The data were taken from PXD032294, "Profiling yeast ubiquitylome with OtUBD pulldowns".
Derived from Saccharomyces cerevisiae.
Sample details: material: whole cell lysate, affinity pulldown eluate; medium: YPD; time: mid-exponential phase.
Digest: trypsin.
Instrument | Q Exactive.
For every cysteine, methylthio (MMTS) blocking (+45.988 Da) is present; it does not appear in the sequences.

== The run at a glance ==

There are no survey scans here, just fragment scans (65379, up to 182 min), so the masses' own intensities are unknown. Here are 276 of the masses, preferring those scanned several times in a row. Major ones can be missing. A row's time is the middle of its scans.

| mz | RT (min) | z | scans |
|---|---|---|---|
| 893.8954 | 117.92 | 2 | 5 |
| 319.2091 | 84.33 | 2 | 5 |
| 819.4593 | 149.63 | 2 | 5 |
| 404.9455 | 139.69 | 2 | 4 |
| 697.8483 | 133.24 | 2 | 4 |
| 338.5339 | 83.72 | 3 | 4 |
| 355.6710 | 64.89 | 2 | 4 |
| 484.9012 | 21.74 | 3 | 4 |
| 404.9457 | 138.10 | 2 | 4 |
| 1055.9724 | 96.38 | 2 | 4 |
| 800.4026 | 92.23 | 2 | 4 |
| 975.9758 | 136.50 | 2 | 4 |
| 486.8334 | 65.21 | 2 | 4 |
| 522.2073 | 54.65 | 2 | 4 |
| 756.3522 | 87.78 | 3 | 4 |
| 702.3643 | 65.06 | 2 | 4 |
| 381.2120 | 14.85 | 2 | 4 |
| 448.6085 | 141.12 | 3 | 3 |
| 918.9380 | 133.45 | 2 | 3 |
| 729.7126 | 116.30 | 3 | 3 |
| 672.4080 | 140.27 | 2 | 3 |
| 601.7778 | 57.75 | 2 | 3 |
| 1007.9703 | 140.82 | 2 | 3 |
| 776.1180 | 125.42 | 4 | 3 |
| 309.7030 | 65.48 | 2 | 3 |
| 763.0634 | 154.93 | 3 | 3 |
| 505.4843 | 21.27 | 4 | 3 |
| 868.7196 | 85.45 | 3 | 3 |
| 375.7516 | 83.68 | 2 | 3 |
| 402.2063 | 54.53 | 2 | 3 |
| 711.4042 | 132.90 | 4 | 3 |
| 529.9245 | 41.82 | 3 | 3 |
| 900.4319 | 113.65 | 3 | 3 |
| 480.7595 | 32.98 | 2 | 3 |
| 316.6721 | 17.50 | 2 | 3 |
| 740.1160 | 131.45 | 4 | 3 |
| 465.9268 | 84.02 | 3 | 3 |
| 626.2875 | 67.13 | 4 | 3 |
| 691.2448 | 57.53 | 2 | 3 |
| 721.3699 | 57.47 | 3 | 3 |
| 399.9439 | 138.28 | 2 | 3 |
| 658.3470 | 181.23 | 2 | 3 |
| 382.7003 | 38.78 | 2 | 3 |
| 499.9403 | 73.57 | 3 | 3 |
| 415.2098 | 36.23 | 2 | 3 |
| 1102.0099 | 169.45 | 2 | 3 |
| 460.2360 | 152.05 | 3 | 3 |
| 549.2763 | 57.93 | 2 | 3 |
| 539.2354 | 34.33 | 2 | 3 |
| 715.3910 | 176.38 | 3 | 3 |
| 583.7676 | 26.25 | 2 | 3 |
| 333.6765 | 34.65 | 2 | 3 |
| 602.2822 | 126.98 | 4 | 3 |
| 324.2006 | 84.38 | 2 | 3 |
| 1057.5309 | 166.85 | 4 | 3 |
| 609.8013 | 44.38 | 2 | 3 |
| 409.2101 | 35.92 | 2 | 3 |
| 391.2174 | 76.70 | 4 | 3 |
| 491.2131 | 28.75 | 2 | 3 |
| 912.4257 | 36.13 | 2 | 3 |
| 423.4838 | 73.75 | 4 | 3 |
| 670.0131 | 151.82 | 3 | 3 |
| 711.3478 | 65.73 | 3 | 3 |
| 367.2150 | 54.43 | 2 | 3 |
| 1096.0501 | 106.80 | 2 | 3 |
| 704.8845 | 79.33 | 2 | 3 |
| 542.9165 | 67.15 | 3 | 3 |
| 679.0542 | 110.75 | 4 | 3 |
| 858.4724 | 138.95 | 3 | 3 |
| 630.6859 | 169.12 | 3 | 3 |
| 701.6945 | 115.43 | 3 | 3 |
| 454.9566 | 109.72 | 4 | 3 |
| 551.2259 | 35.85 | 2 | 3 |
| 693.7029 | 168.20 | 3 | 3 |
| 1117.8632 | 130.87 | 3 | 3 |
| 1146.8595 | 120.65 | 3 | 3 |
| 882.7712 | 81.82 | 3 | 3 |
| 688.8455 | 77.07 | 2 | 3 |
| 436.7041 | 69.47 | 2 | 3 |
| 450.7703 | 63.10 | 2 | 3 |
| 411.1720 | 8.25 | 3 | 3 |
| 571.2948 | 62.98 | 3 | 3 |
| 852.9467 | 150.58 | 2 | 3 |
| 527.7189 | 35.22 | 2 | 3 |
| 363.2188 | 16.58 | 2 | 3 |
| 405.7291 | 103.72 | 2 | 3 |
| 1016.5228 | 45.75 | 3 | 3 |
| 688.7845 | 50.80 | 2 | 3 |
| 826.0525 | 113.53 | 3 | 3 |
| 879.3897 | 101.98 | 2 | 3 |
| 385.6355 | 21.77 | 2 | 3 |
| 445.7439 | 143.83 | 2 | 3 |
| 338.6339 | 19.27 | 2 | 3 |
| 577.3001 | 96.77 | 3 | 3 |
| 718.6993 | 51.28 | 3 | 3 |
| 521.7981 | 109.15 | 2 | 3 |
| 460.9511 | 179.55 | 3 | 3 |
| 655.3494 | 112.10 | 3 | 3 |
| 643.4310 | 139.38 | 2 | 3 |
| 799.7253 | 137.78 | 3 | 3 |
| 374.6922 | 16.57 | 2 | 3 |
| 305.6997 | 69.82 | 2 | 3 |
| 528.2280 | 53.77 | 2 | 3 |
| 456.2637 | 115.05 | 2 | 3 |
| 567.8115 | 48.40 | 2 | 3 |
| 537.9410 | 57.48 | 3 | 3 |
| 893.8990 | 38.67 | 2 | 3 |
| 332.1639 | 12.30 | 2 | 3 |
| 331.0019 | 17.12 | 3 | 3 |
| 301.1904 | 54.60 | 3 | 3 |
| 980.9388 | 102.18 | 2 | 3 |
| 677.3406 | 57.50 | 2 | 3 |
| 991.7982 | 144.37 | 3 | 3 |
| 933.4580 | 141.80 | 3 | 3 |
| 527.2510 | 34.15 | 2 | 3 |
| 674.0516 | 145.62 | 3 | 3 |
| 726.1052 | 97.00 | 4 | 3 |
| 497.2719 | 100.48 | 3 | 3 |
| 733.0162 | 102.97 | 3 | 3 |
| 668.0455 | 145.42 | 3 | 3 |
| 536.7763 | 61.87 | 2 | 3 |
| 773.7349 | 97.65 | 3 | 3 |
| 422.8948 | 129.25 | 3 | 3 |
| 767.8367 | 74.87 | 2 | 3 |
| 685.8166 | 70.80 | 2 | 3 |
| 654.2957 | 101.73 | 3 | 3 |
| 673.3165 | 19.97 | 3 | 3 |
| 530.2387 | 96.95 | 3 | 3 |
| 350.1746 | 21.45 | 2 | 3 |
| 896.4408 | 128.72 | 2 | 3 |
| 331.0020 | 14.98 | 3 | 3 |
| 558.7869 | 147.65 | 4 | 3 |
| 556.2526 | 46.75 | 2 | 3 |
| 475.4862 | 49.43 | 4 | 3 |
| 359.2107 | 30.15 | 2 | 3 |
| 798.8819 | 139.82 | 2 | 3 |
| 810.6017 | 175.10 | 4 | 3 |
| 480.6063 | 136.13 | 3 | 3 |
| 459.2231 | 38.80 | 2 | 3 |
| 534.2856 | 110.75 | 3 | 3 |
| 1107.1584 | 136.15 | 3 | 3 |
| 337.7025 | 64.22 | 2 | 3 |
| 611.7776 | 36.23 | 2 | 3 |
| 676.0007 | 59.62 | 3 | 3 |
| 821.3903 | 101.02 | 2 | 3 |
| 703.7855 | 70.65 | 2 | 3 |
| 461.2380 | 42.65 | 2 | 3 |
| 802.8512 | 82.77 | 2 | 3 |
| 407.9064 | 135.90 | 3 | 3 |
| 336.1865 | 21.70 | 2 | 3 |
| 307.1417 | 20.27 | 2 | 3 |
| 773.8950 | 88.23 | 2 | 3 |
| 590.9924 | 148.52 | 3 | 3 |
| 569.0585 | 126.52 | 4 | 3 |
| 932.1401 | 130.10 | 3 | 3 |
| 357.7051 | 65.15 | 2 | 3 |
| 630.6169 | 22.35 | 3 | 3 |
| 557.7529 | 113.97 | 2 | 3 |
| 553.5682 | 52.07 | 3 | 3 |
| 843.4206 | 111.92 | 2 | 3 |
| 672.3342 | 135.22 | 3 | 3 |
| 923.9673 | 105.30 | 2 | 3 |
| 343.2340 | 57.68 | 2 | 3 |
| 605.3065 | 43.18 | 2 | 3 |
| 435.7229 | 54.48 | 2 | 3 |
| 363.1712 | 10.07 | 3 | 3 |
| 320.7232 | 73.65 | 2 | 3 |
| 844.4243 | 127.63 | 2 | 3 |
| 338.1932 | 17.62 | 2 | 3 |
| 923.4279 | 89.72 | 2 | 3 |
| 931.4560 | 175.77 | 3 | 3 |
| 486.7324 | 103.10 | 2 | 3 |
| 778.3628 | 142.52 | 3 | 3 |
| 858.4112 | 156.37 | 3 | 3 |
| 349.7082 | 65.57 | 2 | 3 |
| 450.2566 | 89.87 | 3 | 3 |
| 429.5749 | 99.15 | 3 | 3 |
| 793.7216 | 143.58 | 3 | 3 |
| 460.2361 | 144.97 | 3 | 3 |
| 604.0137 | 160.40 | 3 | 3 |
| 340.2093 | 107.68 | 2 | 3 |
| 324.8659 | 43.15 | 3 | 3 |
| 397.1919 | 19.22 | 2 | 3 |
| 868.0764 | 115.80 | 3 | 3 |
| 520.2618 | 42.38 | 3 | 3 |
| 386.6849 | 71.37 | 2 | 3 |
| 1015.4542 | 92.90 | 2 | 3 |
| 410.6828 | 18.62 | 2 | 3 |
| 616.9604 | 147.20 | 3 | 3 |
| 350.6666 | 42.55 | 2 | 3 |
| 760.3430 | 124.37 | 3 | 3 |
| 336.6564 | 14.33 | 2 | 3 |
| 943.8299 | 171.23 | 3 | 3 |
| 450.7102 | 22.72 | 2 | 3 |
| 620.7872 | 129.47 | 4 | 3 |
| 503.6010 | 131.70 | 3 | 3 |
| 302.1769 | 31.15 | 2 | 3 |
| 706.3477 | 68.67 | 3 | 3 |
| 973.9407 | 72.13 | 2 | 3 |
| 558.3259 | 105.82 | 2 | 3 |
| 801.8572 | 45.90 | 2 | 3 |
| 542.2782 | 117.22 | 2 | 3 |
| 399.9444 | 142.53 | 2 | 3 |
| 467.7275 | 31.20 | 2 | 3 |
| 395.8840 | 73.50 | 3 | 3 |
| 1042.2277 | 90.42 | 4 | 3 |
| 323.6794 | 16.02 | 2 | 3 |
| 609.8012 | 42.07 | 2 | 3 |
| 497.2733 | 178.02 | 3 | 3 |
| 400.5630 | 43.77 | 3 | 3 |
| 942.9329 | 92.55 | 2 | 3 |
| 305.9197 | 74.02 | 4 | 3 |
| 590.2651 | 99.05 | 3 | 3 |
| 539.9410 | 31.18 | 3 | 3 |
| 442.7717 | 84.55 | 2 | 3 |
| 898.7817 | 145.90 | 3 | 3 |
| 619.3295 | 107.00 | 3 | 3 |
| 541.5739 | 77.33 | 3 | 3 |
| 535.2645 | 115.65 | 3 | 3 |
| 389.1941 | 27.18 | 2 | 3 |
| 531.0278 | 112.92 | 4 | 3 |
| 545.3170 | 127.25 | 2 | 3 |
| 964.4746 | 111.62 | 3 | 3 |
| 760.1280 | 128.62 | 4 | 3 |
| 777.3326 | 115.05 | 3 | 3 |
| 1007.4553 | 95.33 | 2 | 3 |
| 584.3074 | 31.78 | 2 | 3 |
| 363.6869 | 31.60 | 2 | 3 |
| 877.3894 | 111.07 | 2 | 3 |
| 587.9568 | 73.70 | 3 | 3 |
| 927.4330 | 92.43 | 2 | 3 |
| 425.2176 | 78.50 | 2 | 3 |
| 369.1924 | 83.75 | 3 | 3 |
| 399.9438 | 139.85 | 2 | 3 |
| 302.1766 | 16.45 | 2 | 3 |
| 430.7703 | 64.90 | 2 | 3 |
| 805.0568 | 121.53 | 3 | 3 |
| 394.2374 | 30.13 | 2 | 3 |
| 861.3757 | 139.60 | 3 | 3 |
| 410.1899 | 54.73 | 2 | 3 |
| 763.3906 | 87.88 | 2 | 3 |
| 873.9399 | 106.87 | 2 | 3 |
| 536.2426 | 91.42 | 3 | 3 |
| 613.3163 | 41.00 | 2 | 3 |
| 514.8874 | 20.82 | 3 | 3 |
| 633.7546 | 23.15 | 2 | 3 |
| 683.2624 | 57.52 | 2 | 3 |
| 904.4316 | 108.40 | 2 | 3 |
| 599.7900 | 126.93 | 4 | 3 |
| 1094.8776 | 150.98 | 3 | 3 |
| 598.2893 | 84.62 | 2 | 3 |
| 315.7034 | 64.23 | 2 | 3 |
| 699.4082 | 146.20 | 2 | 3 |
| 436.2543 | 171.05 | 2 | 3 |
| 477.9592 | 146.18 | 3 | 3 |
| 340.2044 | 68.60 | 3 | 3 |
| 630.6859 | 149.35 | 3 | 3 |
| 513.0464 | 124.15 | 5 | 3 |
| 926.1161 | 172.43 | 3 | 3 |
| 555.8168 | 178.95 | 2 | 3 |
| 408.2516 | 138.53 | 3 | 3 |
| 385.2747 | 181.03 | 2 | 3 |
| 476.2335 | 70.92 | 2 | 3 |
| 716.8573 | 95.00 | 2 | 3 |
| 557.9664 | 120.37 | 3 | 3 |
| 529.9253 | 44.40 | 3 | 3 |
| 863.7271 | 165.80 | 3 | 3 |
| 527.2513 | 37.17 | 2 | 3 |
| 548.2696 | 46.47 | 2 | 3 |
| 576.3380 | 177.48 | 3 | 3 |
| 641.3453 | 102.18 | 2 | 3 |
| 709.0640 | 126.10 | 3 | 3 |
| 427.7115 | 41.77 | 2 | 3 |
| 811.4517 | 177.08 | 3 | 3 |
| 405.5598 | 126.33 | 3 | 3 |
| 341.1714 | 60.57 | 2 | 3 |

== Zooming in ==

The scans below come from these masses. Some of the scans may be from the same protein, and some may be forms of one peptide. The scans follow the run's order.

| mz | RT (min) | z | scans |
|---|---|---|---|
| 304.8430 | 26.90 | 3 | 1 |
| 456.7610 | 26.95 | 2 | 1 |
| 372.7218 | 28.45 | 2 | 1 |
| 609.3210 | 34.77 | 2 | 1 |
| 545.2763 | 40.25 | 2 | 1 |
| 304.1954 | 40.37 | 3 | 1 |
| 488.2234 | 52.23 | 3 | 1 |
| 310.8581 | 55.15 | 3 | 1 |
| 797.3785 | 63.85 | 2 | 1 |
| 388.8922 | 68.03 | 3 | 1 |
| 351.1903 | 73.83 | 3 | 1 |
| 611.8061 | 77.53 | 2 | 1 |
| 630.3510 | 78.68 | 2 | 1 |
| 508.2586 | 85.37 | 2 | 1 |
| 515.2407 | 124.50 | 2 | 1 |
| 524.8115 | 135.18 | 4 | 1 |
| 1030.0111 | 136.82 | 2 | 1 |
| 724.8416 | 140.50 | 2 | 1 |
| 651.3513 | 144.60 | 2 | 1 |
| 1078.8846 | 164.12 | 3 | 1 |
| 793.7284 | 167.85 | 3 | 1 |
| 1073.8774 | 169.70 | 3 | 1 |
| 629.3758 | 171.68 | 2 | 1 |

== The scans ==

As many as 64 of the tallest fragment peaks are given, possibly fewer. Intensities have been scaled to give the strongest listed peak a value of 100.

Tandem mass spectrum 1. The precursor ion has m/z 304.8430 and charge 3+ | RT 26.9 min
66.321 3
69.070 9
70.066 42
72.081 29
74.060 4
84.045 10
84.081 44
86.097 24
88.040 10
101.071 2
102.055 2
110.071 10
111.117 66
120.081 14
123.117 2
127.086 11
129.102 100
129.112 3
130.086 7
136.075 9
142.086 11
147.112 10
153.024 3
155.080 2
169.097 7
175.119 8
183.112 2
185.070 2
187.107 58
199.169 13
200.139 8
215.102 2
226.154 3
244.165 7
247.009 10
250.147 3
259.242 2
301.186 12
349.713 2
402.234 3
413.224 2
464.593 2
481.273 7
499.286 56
Annotated peaks: 129.102 = y1-H2O+ | 187.107 = a2+ | 499.286 = y5+ | 84.081 = imm K-NH3 | 70.066 = imm P | 72.081 = imm V | 301.186 = y3+ | 88.040 = a1+ | 147.112 = y1+ | 130.086 = y1-NH3+ | 481.273 = y5-H2O+ | 244.165 = y2+ | 74.060 = y1++ | 250.147 = y5++ | 402.234 = y4+ | 226.154 = y2-H2O+ | 215.102 = b2+ | 349.713 = y7++
Sequence: DVAKPTGPK
P(correct): 0.99

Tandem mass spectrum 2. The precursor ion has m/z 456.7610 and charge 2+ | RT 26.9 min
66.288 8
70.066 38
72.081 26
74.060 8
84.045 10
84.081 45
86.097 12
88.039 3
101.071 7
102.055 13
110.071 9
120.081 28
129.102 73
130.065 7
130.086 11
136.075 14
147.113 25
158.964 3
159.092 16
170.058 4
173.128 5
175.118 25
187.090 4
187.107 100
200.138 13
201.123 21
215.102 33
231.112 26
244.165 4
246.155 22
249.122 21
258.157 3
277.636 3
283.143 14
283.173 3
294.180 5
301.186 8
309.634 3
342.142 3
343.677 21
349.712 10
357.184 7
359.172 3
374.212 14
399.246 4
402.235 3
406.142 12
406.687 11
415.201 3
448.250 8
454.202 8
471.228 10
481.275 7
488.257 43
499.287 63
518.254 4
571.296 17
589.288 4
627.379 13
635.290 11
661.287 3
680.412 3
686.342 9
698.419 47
The same neutral mass as scan 1, in a different charge state and at about the same time. The peaks in common include that scan's b2+, y1+, y2+, y3+, y4+, y5+ and y7++.
Annotated peaks: 187.107 = a2+ | 129.102 = y1-H2O+ | 499.287 = y5+ | 698.419 = y7+ | 84.081 = imm K-NH3 | 70.066 = imm P | 215.102 = b2+ | 72.081 = imm V | 147.113 = y1+ | 200.138 = int AK | 627.379 = y6+ | 130.086 = y1-NH3+ | 349.712 = y7++ | 74.060 = imm T | 301.186 = y3+ | 448.250 = prec-NH3++ | 481.275 = y5-H2O+ | 244.165 = y2+ | 399.246 = y8++ | 402.235 = y4+ | 88.039 = a1+ | 283.173 = y3-H2O+ | 680.412 = y7-H2O+
Sequence: DVAKPTGPK
P(correct): 0.99

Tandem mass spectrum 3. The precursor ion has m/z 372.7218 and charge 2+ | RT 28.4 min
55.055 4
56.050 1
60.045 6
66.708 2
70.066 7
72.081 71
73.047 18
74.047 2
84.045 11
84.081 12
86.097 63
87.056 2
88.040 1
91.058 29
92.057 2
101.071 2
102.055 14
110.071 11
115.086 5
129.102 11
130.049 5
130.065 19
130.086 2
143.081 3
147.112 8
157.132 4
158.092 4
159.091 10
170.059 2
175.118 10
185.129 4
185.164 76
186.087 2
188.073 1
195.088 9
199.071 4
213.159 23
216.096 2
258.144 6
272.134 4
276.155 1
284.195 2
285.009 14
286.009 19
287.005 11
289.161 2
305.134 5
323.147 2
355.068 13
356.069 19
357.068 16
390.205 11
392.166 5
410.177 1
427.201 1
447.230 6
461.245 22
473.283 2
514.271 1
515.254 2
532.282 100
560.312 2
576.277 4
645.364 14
Annotated peaks: 532.282 = y5+ | 185.164 = a2+ | 72.081 = imm V | 86.097 = imm L/I | 213.159 = b2+ | 461.245 = y4+ | 645.364 = y6+ | 390.205 = y3+ | 175.118 = y1+ | 115.086 = int AA-CO | 158.092 = y1-NH3+ | 272.134 = y2-NH3+ | 157.132 = int LA-CO | 185.129 = int LA | 143.081 = int AA | 284.195 = b3+ | 515.254 = y5-NH3+ | 289.161 = y2+ | 216.096 = int TN | 87.056 = imm N | 514.271 = y5-H2O+
Sequence: VLAATNR
P(correct): 0.50
Other contenders: VIAATNR - 0.50
These differ only by I and L, which have the same mass.

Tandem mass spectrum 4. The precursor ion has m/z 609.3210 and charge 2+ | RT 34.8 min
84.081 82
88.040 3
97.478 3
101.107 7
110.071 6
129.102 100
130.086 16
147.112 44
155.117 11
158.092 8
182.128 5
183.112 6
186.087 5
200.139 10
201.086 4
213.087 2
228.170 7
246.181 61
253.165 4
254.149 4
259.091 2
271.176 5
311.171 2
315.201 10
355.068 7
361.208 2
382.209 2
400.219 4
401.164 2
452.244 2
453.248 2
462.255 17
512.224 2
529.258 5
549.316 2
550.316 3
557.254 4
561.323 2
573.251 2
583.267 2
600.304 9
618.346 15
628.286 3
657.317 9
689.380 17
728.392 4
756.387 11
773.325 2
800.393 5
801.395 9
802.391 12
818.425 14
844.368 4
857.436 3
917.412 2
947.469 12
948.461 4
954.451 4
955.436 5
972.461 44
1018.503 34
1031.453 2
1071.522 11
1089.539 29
Annotated peaks: 129.102 = y1-H2O+ | 84.081 = imm K-NH3 | 246.181 = y2+ | 972.461 = b10+ | 147.112 = y1+ | 1018.503 = y10+ | 1089.539 = y11+ | 462.255 = y4+ | 689.380 = y7+ | 130.086 = y1-NH3+ | 618.346 = y6+ | 818.425 = y8+ | 947.469 = y9+ | 1071.522 = b11+ | 756.387 = b8+ | 200.139 = b2+ | 801.395 = y8-NH3+ | 657.317 = b7+ | 101.107 = a1+ | 228.170 = y2-H2O+ | 183.112 = b2-NH3+ | 955.436 = b10-NH3+ | 182.128 = b2-H2O+ | 529.258 = b5+ | 271.176 = b3+ | 254.149 = b3-NH3+ | 954.451 = b10-H2O+ | 253.165 = b3-H2O+ | 400.219 = b4+ | 728.392 = a8+ | 201.086 = int AE | 88.040 = imm D | 857.436 = b9+ | 583.267 = b6-NH3+ | 382.209 = b4-H2O+ | 401.164 = int AAEE | 361.208 = y3+ | 259.091 = int EE | 561.323 = y5+
Sequence: KAAEEAGVTDVK
P(correct): 0.99

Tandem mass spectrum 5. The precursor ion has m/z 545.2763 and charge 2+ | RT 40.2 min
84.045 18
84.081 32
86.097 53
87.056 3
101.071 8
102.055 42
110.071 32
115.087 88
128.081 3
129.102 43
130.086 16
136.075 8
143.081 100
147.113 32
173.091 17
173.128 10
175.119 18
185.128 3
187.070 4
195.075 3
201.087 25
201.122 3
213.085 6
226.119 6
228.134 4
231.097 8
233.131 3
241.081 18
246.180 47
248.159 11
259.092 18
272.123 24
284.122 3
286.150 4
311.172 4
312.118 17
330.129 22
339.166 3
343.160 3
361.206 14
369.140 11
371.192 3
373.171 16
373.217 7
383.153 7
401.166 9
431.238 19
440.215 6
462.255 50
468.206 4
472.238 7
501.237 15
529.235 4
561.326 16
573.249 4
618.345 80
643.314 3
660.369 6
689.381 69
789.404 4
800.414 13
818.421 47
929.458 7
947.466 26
Against scan 4, this peptide measures about 128.09 Da lighter. Shared peaks include scan 4's y2+, y3+, y4+, y5+, y6+, y7+, y8+ and y9+. Shifted by that mass: scan 4's b3+ to 143.081 (b2+ here), b4+ to 272.123 (b3+ here), b5+ to 401.166 (b4+ here).
Annotated peaks: 143.081 = b2+ | 115.087 = a2+ | 618.345 = y6+ | 689.381 = y7+ | 462.255 = y4+ | 246.180 = y2+ | 818.421 = y8+ | 129.102 = y1-H2O+ | 102.055 = imm E | 84.081 = imm K-NH3 | 147.113 = y1+ | 947.466 = y9+ | 201.087 = int AE | 272.123 = b3+ | 330.129 = int AEE | 259.092 = int EE | 84.045 = imm E-H2O | 241.081 = int EE-H2O | 173.091 = int AE-CO | 312.118 = int AEE-H2O | 130.086 = y1-NH3+ | 373.171 = a4+ | 561.326 = y5+ | 501.237 = y10-NH3++ | 361.206 = y3+ | 800.414 = y8-H2O+ | 173.128 = int VT-CO | 401.166 = b4+ | 231.097 = int EE-CO | 929.458 = y9-H2O+ | 383.153 = b4-H2O+ | 228.134 = int AGV | 201.122 = int VT
Sequence: AAEEAGVTDVK
P(correct): 0.99

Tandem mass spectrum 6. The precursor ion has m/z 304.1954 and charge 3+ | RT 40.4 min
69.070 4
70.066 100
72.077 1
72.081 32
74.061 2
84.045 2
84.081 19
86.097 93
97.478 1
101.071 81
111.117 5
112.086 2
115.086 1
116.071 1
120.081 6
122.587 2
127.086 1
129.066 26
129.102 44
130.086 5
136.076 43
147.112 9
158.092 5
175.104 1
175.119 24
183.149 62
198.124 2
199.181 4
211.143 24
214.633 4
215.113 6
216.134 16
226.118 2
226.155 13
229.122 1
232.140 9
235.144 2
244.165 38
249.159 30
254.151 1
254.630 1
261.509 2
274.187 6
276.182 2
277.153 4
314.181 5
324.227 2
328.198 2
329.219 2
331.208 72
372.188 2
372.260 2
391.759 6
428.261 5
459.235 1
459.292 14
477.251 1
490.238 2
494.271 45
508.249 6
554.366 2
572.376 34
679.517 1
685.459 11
Annotated peaks: 70.066 = imm P | 86.097 = imm L/I | 101.071 = a2+ | 183.149 = int PI-CO | 129.102 = y1-H2O+ | 244.165 = y2+ | 572.376 = y5+ | 129.066 = b2+ | 211.143 = int PI | 84.081 = imm K-NH3 | 216.134 = int SK | 459.292 = y4+ | 226.155 = y2-H2O+ | 685.459 = y6+ | 147.112 = y1+ | 391.759 = y7++ | 130.086 = y1-NH3+ | 261.509 = y7+++ | 324.227 = int PII | 554.366 = y5-H2O+ | 372.260 = y3+ | 329.219 = int ISK | 226.118 = b3+ | 198.124 = a3+ | 74.061 = y1++ | 122.587 = y2++
Sequence: GAPIISKPK
P(correct): 0.99

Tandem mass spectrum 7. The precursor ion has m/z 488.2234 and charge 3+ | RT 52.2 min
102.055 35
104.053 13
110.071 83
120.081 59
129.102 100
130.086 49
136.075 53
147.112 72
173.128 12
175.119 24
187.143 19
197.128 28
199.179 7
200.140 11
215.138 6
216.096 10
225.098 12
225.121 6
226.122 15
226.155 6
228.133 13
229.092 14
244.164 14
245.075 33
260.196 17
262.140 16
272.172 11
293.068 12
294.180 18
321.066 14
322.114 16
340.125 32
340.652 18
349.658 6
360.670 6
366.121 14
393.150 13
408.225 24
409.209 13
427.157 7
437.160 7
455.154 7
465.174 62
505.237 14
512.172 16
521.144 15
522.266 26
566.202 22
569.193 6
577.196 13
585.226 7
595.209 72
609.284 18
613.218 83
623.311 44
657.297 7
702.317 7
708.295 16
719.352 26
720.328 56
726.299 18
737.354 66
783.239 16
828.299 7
Annotated peaks: 129.102 = y1-H2O+ | 110.071 = imm H | 613.218 = b6+ | 147.112 = y1+ | 595.209 = b6-H2O+ | 737.354 = y6+ | 120.081 = imm F | 720.328 = y6-NH3+ | 130.086 = y1-NH3+ | 623.311 = y5+ | 340.125 = b3+ | 197.128 = int TI-H2O | 522.266 = y4+ | 719.352 = y6-H2O+ | 408.225 = y3+ | 187.143 = int TI-CO | 726.299 = b7+ | 294.180 = y2+ | 322.114 = b3-H2O+ | 512.172 = b5+ | 708.295 = b7-H2O+ | 505.237 = y4-NH3+ | 229.092 = int NN | 228.133 = int IN | 225.098 = int SH | 200.140 = int IN-CO | 216.096 = int NT | 585.226 = a6+ | 427.157 = a4+ | 455.154 = b4+ | 360.670 = y6-NH3++ | 215.138 = int TI
Sequence: DSHN[Deamidated]GTINTNNFK
P(correct): 0.98

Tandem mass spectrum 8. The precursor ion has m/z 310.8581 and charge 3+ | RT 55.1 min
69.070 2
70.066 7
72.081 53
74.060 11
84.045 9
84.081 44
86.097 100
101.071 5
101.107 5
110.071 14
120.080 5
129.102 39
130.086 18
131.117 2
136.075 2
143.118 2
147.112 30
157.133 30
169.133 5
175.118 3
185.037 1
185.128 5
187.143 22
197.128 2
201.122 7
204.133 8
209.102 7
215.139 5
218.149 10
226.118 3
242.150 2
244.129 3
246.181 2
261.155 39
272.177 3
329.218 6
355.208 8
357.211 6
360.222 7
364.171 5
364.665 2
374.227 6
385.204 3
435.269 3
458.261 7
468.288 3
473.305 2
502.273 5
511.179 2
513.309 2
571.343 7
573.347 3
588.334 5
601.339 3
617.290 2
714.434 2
Annotated peaks: 86.097 = imm L/I | 72.081 = imm V | 84.081 = imm K-NH3 | 129.102 = y1-H2O+ | 261.155 = y3+ | 147.112 = y1+ | 187.143 = a2+ | 130.086 = y1-NH3+ | 74.060 = y1++ | 204.133 = y2+ | 571.343 = b5+ | 360.222 = y4+ | 458.261 = b4+ | 357.211 = int IKD | 101.107 = imm K | 588.334 = y6+ | 215.139 = b2+ | 244.129 = y3-NH3+ | 385.204 = int DLVG | 197.128 = b2-H2O+ | 473.305 = y5+
Sequence: TIKDLVGGK
P(correct): 0.99

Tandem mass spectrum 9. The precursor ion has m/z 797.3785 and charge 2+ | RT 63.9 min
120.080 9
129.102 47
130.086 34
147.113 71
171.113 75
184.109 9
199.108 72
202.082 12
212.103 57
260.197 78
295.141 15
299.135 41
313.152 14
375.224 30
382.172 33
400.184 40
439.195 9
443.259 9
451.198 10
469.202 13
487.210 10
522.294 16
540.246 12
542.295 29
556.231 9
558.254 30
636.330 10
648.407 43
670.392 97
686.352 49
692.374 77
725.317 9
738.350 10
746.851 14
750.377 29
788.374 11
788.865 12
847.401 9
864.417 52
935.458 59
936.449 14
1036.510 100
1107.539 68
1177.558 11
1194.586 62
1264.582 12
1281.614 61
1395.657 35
Annotated peaks: 1036.510 = y9+ | 260.197 = y2+ | 171.113 = a2+ | 199.108 = b2+ | 147.113 = y1+ | 1107.539 = y10+ | 1194.586 = y11+ | 1281.614 = y12+ | 935.458 = y8+ | 212.103 = int PN | 864.417 = y7+ | 129.102 = y1-H2O+ | 299.135 = int PNS | 400.184 = b4+ | 1395.657 = y13+ | 130.086 = y1-NH3+ | 382.172 = b4-H2O+ | 375.224 = y3+ | 558.254 = b6+ | 750.377 = y6+ | 522.294 = y4+ | 295.141 = b3-H2O+ | 313.152 = b3+ | 746.851 = y14++ | 469.202 = b5-H2O+ | 788.865 = prec-NH3++ | 202.082 = int NS | 540.246 = b6-H2O+ | 1264.582 = y12-NH3+ | 788.374 = prec-H2O++ | 1177.558 = y11-NH3+ | 636.330 = y5+ | 487.210 = b5+ | 738.350 = y14-NH3++ | 847.401 = y7-NH3+ | 120.080 = imm F | 184.109 = int PN-CO
Sequence: TPNSSATANNNFDIK
P(correct): 0.99

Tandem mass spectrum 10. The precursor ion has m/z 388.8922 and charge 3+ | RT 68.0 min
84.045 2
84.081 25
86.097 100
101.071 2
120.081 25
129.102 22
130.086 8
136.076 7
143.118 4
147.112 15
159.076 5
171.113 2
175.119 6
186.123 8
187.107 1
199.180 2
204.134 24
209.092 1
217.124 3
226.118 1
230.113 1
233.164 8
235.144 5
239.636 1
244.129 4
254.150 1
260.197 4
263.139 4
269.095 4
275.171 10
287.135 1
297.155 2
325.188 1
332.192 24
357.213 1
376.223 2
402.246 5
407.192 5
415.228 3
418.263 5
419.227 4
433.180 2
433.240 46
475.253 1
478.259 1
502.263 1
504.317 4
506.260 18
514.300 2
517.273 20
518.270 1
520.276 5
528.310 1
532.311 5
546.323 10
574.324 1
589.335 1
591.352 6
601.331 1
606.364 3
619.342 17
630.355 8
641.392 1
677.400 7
Annotated peaks: 86.097 = imm L/I | 433.240 = y5+ | 84.081 = imm K-NH3 | 204.134 = y2+ | 332.192 = y4+ | 129.102 = y1-H2O+ | 506.260 = b4+ | 619.342 = b5+ | 147.112 = y1+ | 275.171 = y3+ | 546.323 = y6+ | 186.123 = y2-H2O+ | 130.086 = y1-NH3+ | 136.076 = imm Y | 591.352 = a5+ | 235.144 = int YV-CO | 407.192 = b3+ | 159.076 = int TG | 244.129 = b2+ | 263.139 = int YV | 504.317 = int KYVL | 415.228 = y5-H2O+ | 217.124 = y5++ | 376.223 = int YVL | 641.392 = y7-H2O+ | 287.135 = int TGAG | 226.118 = b2-H2O+ | 230.113 = int TGA | 601.331 = b5-H2O+ | 187.107 = y2-NH3+ | 528.310 = y6-H2O+
Sequence: DKYVLITGAGK
P(correct): 0.99

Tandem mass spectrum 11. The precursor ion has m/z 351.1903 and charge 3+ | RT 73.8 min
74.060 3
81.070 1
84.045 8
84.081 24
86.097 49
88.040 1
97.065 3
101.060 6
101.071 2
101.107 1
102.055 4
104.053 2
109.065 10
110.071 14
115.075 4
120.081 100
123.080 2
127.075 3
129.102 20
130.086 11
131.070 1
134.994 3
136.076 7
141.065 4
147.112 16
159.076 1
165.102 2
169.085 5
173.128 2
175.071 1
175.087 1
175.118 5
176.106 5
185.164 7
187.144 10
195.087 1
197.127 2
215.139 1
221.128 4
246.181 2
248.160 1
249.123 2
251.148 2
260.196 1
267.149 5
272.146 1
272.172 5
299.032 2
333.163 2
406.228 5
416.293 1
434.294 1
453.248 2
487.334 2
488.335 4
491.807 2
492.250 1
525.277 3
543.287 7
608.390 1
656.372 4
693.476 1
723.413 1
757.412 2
Annotated peaks: 120.081 = imm F | 86.097 = imm L/I | 84.081 = imm K-NH3 | 129.102 = y1-H2O+ | 147.112 = y1+ | 110.071 = imm H | 130.086 = y1-NH3+ | 187.144 = int TL-CO | 543.287 = y5+ | 267.149 = a2+ | 406.228 = y4+ | 221.128 = int FT-CO | 141.065 = int TG-H2O | 656.372 = y6+ | 525.277 = y5-H2O+ | 74.060 = y1++ | 249.123 = int FT | 251.148 = int LH | 197.127 = int TL-H2O | 757.412 = y7+ | 159.076 = int TG | 272.146 = y5++ | 215.139 = int TL | 248.160 = y2+ | 101.107 = imm K
Sequence: FFTLHTGTK
P(correct): 0.99

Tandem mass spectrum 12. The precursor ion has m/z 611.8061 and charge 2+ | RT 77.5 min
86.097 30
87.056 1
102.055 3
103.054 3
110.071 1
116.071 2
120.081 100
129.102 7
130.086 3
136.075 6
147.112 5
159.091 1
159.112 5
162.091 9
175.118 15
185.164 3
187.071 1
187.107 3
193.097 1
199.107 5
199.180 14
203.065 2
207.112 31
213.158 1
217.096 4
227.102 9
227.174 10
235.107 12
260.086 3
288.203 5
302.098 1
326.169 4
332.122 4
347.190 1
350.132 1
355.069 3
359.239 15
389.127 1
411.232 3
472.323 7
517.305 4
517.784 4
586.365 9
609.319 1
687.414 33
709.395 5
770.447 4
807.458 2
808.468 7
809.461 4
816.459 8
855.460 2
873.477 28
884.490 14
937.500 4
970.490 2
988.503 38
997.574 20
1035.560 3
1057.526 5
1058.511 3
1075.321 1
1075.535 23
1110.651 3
Annotated peaks: 120.081 = imm F | 988.503 = y9+ | 687.414 = y6+ | 207.112 = a2+ | 86.097 = imm L/I | 873.477 = y8+ | 1075.535 = y10+ | 359.239 = y3+ | 175.118 = y1+ | 235.107 = b2+ | 586.365 = y5+ | 816.459 = y7+ | 472.323 = y4+ | 288.203 = y2+ | 1057.526 = y10-H2O+ | 332.122 = b3-H2O+ | 217.096 = b2-H2O+ | 102.055 = imm E | 1058.511 = y10-NH3+ | 260.086 = int SN[Deamidated]G | 855.460 = y8-H2O+ | 203.065 = int SN[Deamidated] | 970.490 = y9-H2O+ | 302.098 = int N[Deamidated]GE | 187.071 = int GE | 350.132 = b3+ | 389.127 = int SN[Deamidated]GE | 87.056 = imm N
Sequence: FSN[Deamidated]GETNIALR
P(correct): 0.99

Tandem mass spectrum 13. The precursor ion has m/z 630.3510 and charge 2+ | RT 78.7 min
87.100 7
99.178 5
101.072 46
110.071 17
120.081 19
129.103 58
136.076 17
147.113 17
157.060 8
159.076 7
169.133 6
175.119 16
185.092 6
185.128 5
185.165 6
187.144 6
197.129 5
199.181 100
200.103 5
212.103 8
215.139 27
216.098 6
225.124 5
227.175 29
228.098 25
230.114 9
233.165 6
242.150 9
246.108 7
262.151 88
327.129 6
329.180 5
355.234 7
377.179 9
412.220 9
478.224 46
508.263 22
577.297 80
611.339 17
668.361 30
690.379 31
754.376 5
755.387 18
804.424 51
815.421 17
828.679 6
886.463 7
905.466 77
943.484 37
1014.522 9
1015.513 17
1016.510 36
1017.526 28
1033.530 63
Annotated peaks: 199.181 = a2+ | 262.151 = y2+ | 577.297 = y5+ | 905.466 = y8+ | 1033.530 = y9+ | 804.424 = y7+ | 101.072 = imm Q | 478.224 = y4+ | 1016.510 = y9-NH3+ | 690.379 = y6+ | 227.175 = b2+ | 508.263 = y9-H2O++ | 1015.513 = y9-H2O+ | 175.119 = y1+ | 377.179 = y3+ | 242.150 = int LQ | 230.114 = int QT | 212.103 = int QT-H2O | 355.234 = b3+ | 216.098 = int TN | 329.180 = int TNI
Sequence: LLQTNIVTDSR
P(correct): 0.99

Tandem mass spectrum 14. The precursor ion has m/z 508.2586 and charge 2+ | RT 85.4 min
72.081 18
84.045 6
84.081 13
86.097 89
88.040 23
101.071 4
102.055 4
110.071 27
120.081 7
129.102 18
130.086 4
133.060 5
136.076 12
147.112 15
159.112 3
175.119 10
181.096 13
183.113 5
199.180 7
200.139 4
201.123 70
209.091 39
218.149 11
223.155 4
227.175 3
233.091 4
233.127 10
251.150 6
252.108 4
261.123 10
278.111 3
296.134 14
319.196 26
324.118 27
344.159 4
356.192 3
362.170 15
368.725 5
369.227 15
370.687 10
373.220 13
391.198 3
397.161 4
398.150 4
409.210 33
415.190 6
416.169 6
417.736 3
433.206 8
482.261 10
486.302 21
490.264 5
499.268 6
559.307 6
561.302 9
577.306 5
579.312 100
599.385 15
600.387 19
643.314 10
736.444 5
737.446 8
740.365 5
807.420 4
Annotated peaks: 579.312 = y5+ | 86.097 = imm L/I | 201.123 = y2-NH3+ | 209.091 = b2+ | 324.118 = b3+ | 319.196 = y3+ | 88.040 = imm D | 129.102 = y1-H2O+ | 362.170 = int PYT | 147.112 = y1+ | 84.081 = imm K-NH3 | 181.096 = a2+ | 136.076 = imm Y | 218.149 = y2+ | 261.123 = int PY | 233.127 = int PY-CO | 482.261 = y4+ | 561.302 = y5-H2O+ | 433.206 = int PYTA | 84.045 = a1+ | 130.086 = y1-NH3+ | 344.159 = int PYT-H2O | 807.420 = y7+ | 101.071 = imm Q | 200.139 = y2-H2O+
Sequence: [Gln->pyro-Glu]-QPDIPYTAK
P(correct): 0.99

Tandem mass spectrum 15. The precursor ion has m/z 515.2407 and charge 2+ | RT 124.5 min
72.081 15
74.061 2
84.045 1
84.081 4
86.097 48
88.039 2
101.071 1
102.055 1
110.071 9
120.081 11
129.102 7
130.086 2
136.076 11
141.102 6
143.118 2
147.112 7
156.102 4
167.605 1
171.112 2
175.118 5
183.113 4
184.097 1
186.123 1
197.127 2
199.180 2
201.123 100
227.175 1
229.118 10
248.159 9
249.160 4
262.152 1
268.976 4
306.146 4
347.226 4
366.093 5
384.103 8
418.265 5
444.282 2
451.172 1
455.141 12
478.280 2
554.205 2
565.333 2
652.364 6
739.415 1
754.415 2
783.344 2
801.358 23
Annotated peaks: 201.123 = a2+ | 86.097 = imm L/I | 801.358 = y7+ | 72.081 = imm V | 455.141 = int CSFA | 120.081 = imm F | 229.118 = b2+ | 248.159 = y2+ | 384.103 = int CSF | 129.102 = y1-H2O+ | 147.112 = y1+ | 652.364 = y6+ | 366.093 = int CSF-H2O | 418.265 = y4+ | 347.226 = y3+ | 306.146 = int SFA | 84.081 = imm K-NH3 | 565.333 = y5+ | 130.086 = y1-NH3+ | 74.061 = imm T | 143.118 = int AV-CO | 783.344 = y7-H2O+ | 88.039 = a1+ | 171.112 = int AV
Sequence: DICSFAVTK
P(correct): 0.99

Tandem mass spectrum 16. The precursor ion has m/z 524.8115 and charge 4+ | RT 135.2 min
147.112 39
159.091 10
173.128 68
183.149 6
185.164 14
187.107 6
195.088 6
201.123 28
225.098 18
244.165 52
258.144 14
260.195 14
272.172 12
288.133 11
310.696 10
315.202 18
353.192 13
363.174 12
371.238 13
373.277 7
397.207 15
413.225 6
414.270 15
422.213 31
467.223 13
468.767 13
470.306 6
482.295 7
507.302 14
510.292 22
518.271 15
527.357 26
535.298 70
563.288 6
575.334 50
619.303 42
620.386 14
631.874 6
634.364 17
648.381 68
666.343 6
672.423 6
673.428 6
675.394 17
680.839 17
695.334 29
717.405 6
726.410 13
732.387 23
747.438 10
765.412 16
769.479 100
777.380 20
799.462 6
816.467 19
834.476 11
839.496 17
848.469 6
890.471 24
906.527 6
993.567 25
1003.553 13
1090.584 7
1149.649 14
Annotated peaks: 769.479 = y7+ | 535.298 = b5+ | 173.128 = int SI-CO | 648.381 = b6+ | 575.334 = y11++ | 147.112 = y1+ | 422.213 = b4+ | 201.123 = int SI | 993.567 = y9+ | 510.292 = int PGLEL | 816.467 = b8-H2O+ | 225.098 = int SH | 675.394 = y13++ | 397.207 = int PGLE | 518.271 = b5-NH3+ | 260.195 = y2+ | 1149.649 = y11+ | 620.386 = a6+ | 258.144 = int SIG | 507.302 = a5+ | 834.476 = b8+ | 747.438 = b7+ | 373.277 = y3+ | 631.874 = y12++ | 195.088 = int HG | 187.107 = int VS | 672.423 = y6+ | 906.527 = y8+
Sequence: INHGLLVSIGVSHPGLELIK
P(correct): 0.99

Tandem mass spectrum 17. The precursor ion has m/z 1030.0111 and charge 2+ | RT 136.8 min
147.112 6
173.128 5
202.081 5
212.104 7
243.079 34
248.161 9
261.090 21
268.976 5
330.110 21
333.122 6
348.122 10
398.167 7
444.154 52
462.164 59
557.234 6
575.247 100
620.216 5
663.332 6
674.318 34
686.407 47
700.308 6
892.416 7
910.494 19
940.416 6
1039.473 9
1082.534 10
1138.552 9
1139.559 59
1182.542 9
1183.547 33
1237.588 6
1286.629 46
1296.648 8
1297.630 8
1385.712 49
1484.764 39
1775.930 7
Annotated peaks: 575.247 = b5+ | 462.164 = b4+ | 1139.559 = y11+ | 444.154 = b4-H2O+ | 1385.712 = y13+ | 686.407 = y6+ | 1286.629 = y12+ | 1484.764 = y14+ | 243.079 = b2-H2O+ | 674.318 = b6+ | 261.090 = b2+ | 330.110 = b3-H2O+ | 910.494 = y8+ | 348.122 = b3+ | 1082.534 = y10+ | 248.161 = y2+ | 147.112 = y1+ | 333.122 = int MSN | 557.234 = b5-H2O+ | 202.081 = int SN
Sequence: [Acetyl]-SMSNIVVFGGDSHPELVTK
P(correct): 0.99

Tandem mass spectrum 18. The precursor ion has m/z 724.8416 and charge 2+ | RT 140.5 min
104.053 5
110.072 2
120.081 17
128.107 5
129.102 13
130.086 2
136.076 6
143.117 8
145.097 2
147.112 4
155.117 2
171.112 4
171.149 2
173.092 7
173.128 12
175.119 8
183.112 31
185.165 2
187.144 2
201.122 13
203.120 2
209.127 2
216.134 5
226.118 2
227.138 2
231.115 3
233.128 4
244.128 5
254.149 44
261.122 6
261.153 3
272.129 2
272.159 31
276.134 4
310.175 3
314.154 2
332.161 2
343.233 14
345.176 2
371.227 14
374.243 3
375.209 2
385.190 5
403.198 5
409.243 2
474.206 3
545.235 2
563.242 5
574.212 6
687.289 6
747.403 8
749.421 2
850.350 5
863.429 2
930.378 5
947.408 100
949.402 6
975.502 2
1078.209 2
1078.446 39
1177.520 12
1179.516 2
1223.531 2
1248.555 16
Annotated peaks: 947.408 = y7+ | 254.149 = b3-H2O+ | 1078.446 = y8+ | 183.112 = b2-H2O+ | 272.159 = b3+ | 1248.555 = y10+ | 343.233 = a4+ | 371.227 = b4+ | 201.122 = b2+ | 173.128 = a2+ | 1177.520 = y9+ | 175.119 = y1+ | 143.117 = int AV-CO | 173.092 = int TA | 261.122 = int PY | 574.212 = y4+ | 136.076 = imm Y | 687.289 = y5+ | 403.198 = int TAVM | 104.053 = imm M | 850.350 = y6+ | 930.378 = y7-NH3+ | 171.112 = int AV | 233.128 = int PY-CO | 474.206 = y7++ | 231.115 = int VM | 203.120 = int VM-CO | 145.097 = int TA-CO
Sequence: VTAVMPYLCYSR
P(correct): 0.99

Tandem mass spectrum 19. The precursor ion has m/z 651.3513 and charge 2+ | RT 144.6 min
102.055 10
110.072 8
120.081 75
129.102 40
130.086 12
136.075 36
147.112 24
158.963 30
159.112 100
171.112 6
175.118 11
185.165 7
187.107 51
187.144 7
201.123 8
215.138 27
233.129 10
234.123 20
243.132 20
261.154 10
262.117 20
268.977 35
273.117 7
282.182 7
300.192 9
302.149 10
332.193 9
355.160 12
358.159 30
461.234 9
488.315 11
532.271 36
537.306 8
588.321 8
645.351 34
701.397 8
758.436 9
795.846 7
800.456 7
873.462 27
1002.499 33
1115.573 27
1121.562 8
Annotated peaks: 159.112 = a2+ | 187.107 = b2+ | 129.102 = y1-H2O+ | 532.271 = y5+ | 645.351 = y6+ | 1002.499 = y9+ | 358.159 = int LED | 1115.573 = y10+ | 873.462 = y8+ | 215.138 = int LE-CO | 147.112 = y1+ | 243.132 = int LE | 130.086 = y1-NH3+ | 261.154 = y2+ | 102.055 = imm E | 461.234 = y4+ | 300.192 = b3+ | 332.193 = y3+ | 758.436 = y7+ | 282.182 = b3-H2O+
Sequence: SVLEDIIAEANK
P(correct): 0.99

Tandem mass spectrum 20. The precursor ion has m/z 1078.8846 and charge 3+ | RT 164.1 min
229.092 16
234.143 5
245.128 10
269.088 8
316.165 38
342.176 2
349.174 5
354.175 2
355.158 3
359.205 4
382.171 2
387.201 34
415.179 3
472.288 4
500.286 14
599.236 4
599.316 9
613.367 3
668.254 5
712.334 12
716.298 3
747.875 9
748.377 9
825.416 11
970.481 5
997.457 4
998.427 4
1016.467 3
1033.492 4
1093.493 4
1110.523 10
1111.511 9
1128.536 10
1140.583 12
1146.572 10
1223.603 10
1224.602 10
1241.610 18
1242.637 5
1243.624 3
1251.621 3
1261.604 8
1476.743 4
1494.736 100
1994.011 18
Annotated peaks: 1494.736 = y13+ | 316.165 = int PFA | 387.201 = int PFAA | 1241.610 = b12+ | 1994.011 = y18+ | 229.092 = b3+ | 500.286 = int PFAAI | 1140.583 = y10+ | 1110.523 = b11-H2O+ | 1224.602 = b12-NH3+ | 245.128 = int PF | 1128.536 = b11+ | 1223.603 = b12-H2O+ | 748.377 = y13++ iso1 | 599.316 = y5+ | 1111.511 = b11-NH3+ | 747.875 = y13++ | 234.143 = y2+ | 970.481 = y8+ | 349.174 = y3+ | 1476.743 = y13-H2O+ | 998.427 = b10-NH3+ | 1251.621 = y11-NH3+ | 355.158 = int PEQ | 716.298 = b7+ | 415.179 = int DLDA | 342.176 = b4+ | 382.171 = b5-NH3+
Sequence: NGGLGW[Oxidation]DLDAIIPFAAIPEQGIELEHIDSK
P(correct): 0.40

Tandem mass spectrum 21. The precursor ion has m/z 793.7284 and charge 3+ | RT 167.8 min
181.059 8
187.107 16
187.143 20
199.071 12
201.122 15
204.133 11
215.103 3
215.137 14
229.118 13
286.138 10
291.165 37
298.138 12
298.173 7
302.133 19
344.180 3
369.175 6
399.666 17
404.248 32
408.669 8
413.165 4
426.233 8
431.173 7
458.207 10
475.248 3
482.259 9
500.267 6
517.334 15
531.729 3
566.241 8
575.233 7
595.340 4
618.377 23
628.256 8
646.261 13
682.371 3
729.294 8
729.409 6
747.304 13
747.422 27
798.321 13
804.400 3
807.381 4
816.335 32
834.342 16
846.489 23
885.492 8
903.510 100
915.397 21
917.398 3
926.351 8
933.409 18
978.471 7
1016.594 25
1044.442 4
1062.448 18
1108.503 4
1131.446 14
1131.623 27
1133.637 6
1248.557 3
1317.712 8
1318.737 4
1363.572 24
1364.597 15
Annotated peaks: 903.510 = y9+ | 291.165 = y3+ | 404.248 = y4+ | 816.335 = b9-H2O+ | 1131.623 = y11+ | 747.422 = y7+ | 1016.594 = y10+ | 1363.572 = b14+ | 846.489 = y8+ | 618.377 = y6+ | 915.397 = b10-H2O+ | 187.143 = int TI-CO | 302.133 = int SVD | 933.409 = b10+ | 1062.448 = b11+ | 834.342 = b9+ | 187.107 = y2-NH3+ | 517.334 = y5+ | 201.122 = int LS | 215.137 = int TI | 646.261 = b7+ | 229.118 = int VE | 747.304 = b8+ | 204.133 = y2+ | 286.138 = int DIG | 628.256 = b7-H2O+ | 426.233 = b5+ | 885.492 = y9-H2O+ | 729.294 = b8-H2O+ | 1317.712 = y13+ | 575.233 = b6+ | 298.173 = b3+ | 431.173 = int ESVD | 729.409 = y7-H2O+ | 1044.442 = b11-H2O+ | 344.180 = int ETI | 1248.557 = b13+ | 215.103 = int VD
Sequence: TPVGACATSVESVDIGVETILSGK
P(correct): 0.98

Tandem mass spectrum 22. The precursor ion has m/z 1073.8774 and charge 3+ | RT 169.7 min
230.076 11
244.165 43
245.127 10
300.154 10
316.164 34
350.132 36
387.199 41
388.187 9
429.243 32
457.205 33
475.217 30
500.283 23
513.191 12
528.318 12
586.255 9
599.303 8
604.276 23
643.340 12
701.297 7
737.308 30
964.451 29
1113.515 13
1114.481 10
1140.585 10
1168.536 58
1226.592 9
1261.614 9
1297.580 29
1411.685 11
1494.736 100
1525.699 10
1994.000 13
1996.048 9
Annotated peaks: 1494.736 = y13+ | 387.199 = int PFAA | 316.164 = int PFA | 500.283 = int PFAAI | 1113.515 = b11+ | 1994.000 = y18+ | 230.076 = b3+ | 300.154 = y5++ | 1140.585 = y10+ | 586.255 = b6+ | 1226.592 = b12+ | 599.303 = y5+ | 701.297 = b7+
Sequence: N[Deamidated]GGLGWDLDAIIPFAAIPEQGIELEHIDSK
P(correct): 0.85

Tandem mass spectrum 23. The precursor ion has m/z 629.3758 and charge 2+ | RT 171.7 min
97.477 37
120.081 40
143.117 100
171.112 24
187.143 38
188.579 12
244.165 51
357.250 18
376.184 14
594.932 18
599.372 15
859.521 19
Annotated peaks: 143.117 = a2+ | 244.165 = y2+ | 120.081 = imm F | 171.112 = b2+ | 859.521 = y7+ | 357.250 = y3+ | 599.372 = y5+ | 376.184 = int LDF
Sequence: GILDFLLELPK
P(correct): 0.99

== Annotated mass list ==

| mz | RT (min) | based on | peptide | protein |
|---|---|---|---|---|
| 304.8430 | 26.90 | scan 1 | DVAKPTGPK | FAS2 |
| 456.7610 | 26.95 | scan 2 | DVAKPTGPK | FAS2 |
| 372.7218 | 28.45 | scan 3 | VLAATNR (I or L uncertain) | CDC48 (or a close relative) |
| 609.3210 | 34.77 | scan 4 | KAAEEAGVTDVK | FAS2 |
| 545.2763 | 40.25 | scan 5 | AAEEAGVTDVK | FAS2 |
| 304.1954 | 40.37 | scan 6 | GAPIISKPK | PRS5 |
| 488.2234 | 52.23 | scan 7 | DSHN[Deamidated]GTINTNNFK | ERG12 |
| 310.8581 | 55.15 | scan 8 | TIKDLVGGK | FAS2 |
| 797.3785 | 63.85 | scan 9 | TPNSSATANNNFDIK | PRS5 |
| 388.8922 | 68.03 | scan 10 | DKYVLITGAGK | FAS2 |
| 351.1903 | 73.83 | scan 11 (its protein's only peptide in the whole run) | FFTLHTGTK | UBP7 (rests on one peptide) |
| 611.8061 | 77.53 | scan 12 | FSN[Deamidated]GETNIALR | PRS5 |
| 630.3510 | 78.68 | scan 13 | LLQTNIVTDSR | RXT2 |
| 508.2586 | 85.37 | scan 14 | [Gln->pyro-Glu]-QPDIPYTAK | PRS5 |
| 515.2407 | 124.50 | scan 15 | DICSFAVTK | NUP188 |
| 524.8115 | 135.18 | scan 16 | INHGLLVSIGVSHPGLELIK | ERG12 |
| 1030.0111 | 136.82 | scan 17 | [Acetyl]-SMSNIVVFGGDSHPELVTK | PRS5 |
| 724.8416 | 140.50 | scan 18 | VTAVMPYLCYSR | PRS5 |
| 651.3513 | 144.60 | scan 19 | SVLEDIIAEANK | SET2 |
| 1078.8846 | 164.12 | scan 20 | NGGLGW[Oxidation]DLDAIIPFAAIPEQGIELEHIDSK (only a guess) | FAS2, if the peptide is right |
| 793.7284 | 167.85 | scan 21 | TPVGACATSVESVDIGVETILSGK | FAS2 |
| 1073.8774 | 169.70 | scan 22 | N[Deamidated]GGLGWDLDAIIPFAAIPEQGIELEHIDSK | FAS2 |
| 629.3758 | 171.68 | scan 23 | GILDFLLELPK | SET2 |

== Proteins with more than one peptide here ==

- Scans 1, 2, 4, 5, 8, 10, 21 and 22: 7 peptides of Fatty acid synthase subunit alpha (FAS2, P19097). These scans cover residues 171-179, 492-500, 675-685, 758-787, 1300-1323 and 1857-1868 of its 1887 residues. Scan 20 may belong here too.
- Scans 6, 9, 12, 14, 17 and 18: 6 peptides of Ribose-phosphate pyrophosphokinase 5 (PRS5, Q12265). These scans cover residues 2-20, 37-47, 87-116 and 165-179 of its 496 residues.
- Scans 7 and 16: 2 peptides of Mevalonate kinase (ERG12, P07277). These scans cover residues 217-229 and 317-336 of its 443 residues.
- Scans 19 and 23: 2 peptides of Histone-lysine N-methyltransferase, H3 lysine-36 specific (SET2, P46995). These scans cover residues 402-412 and 585-596 of its 733 residues.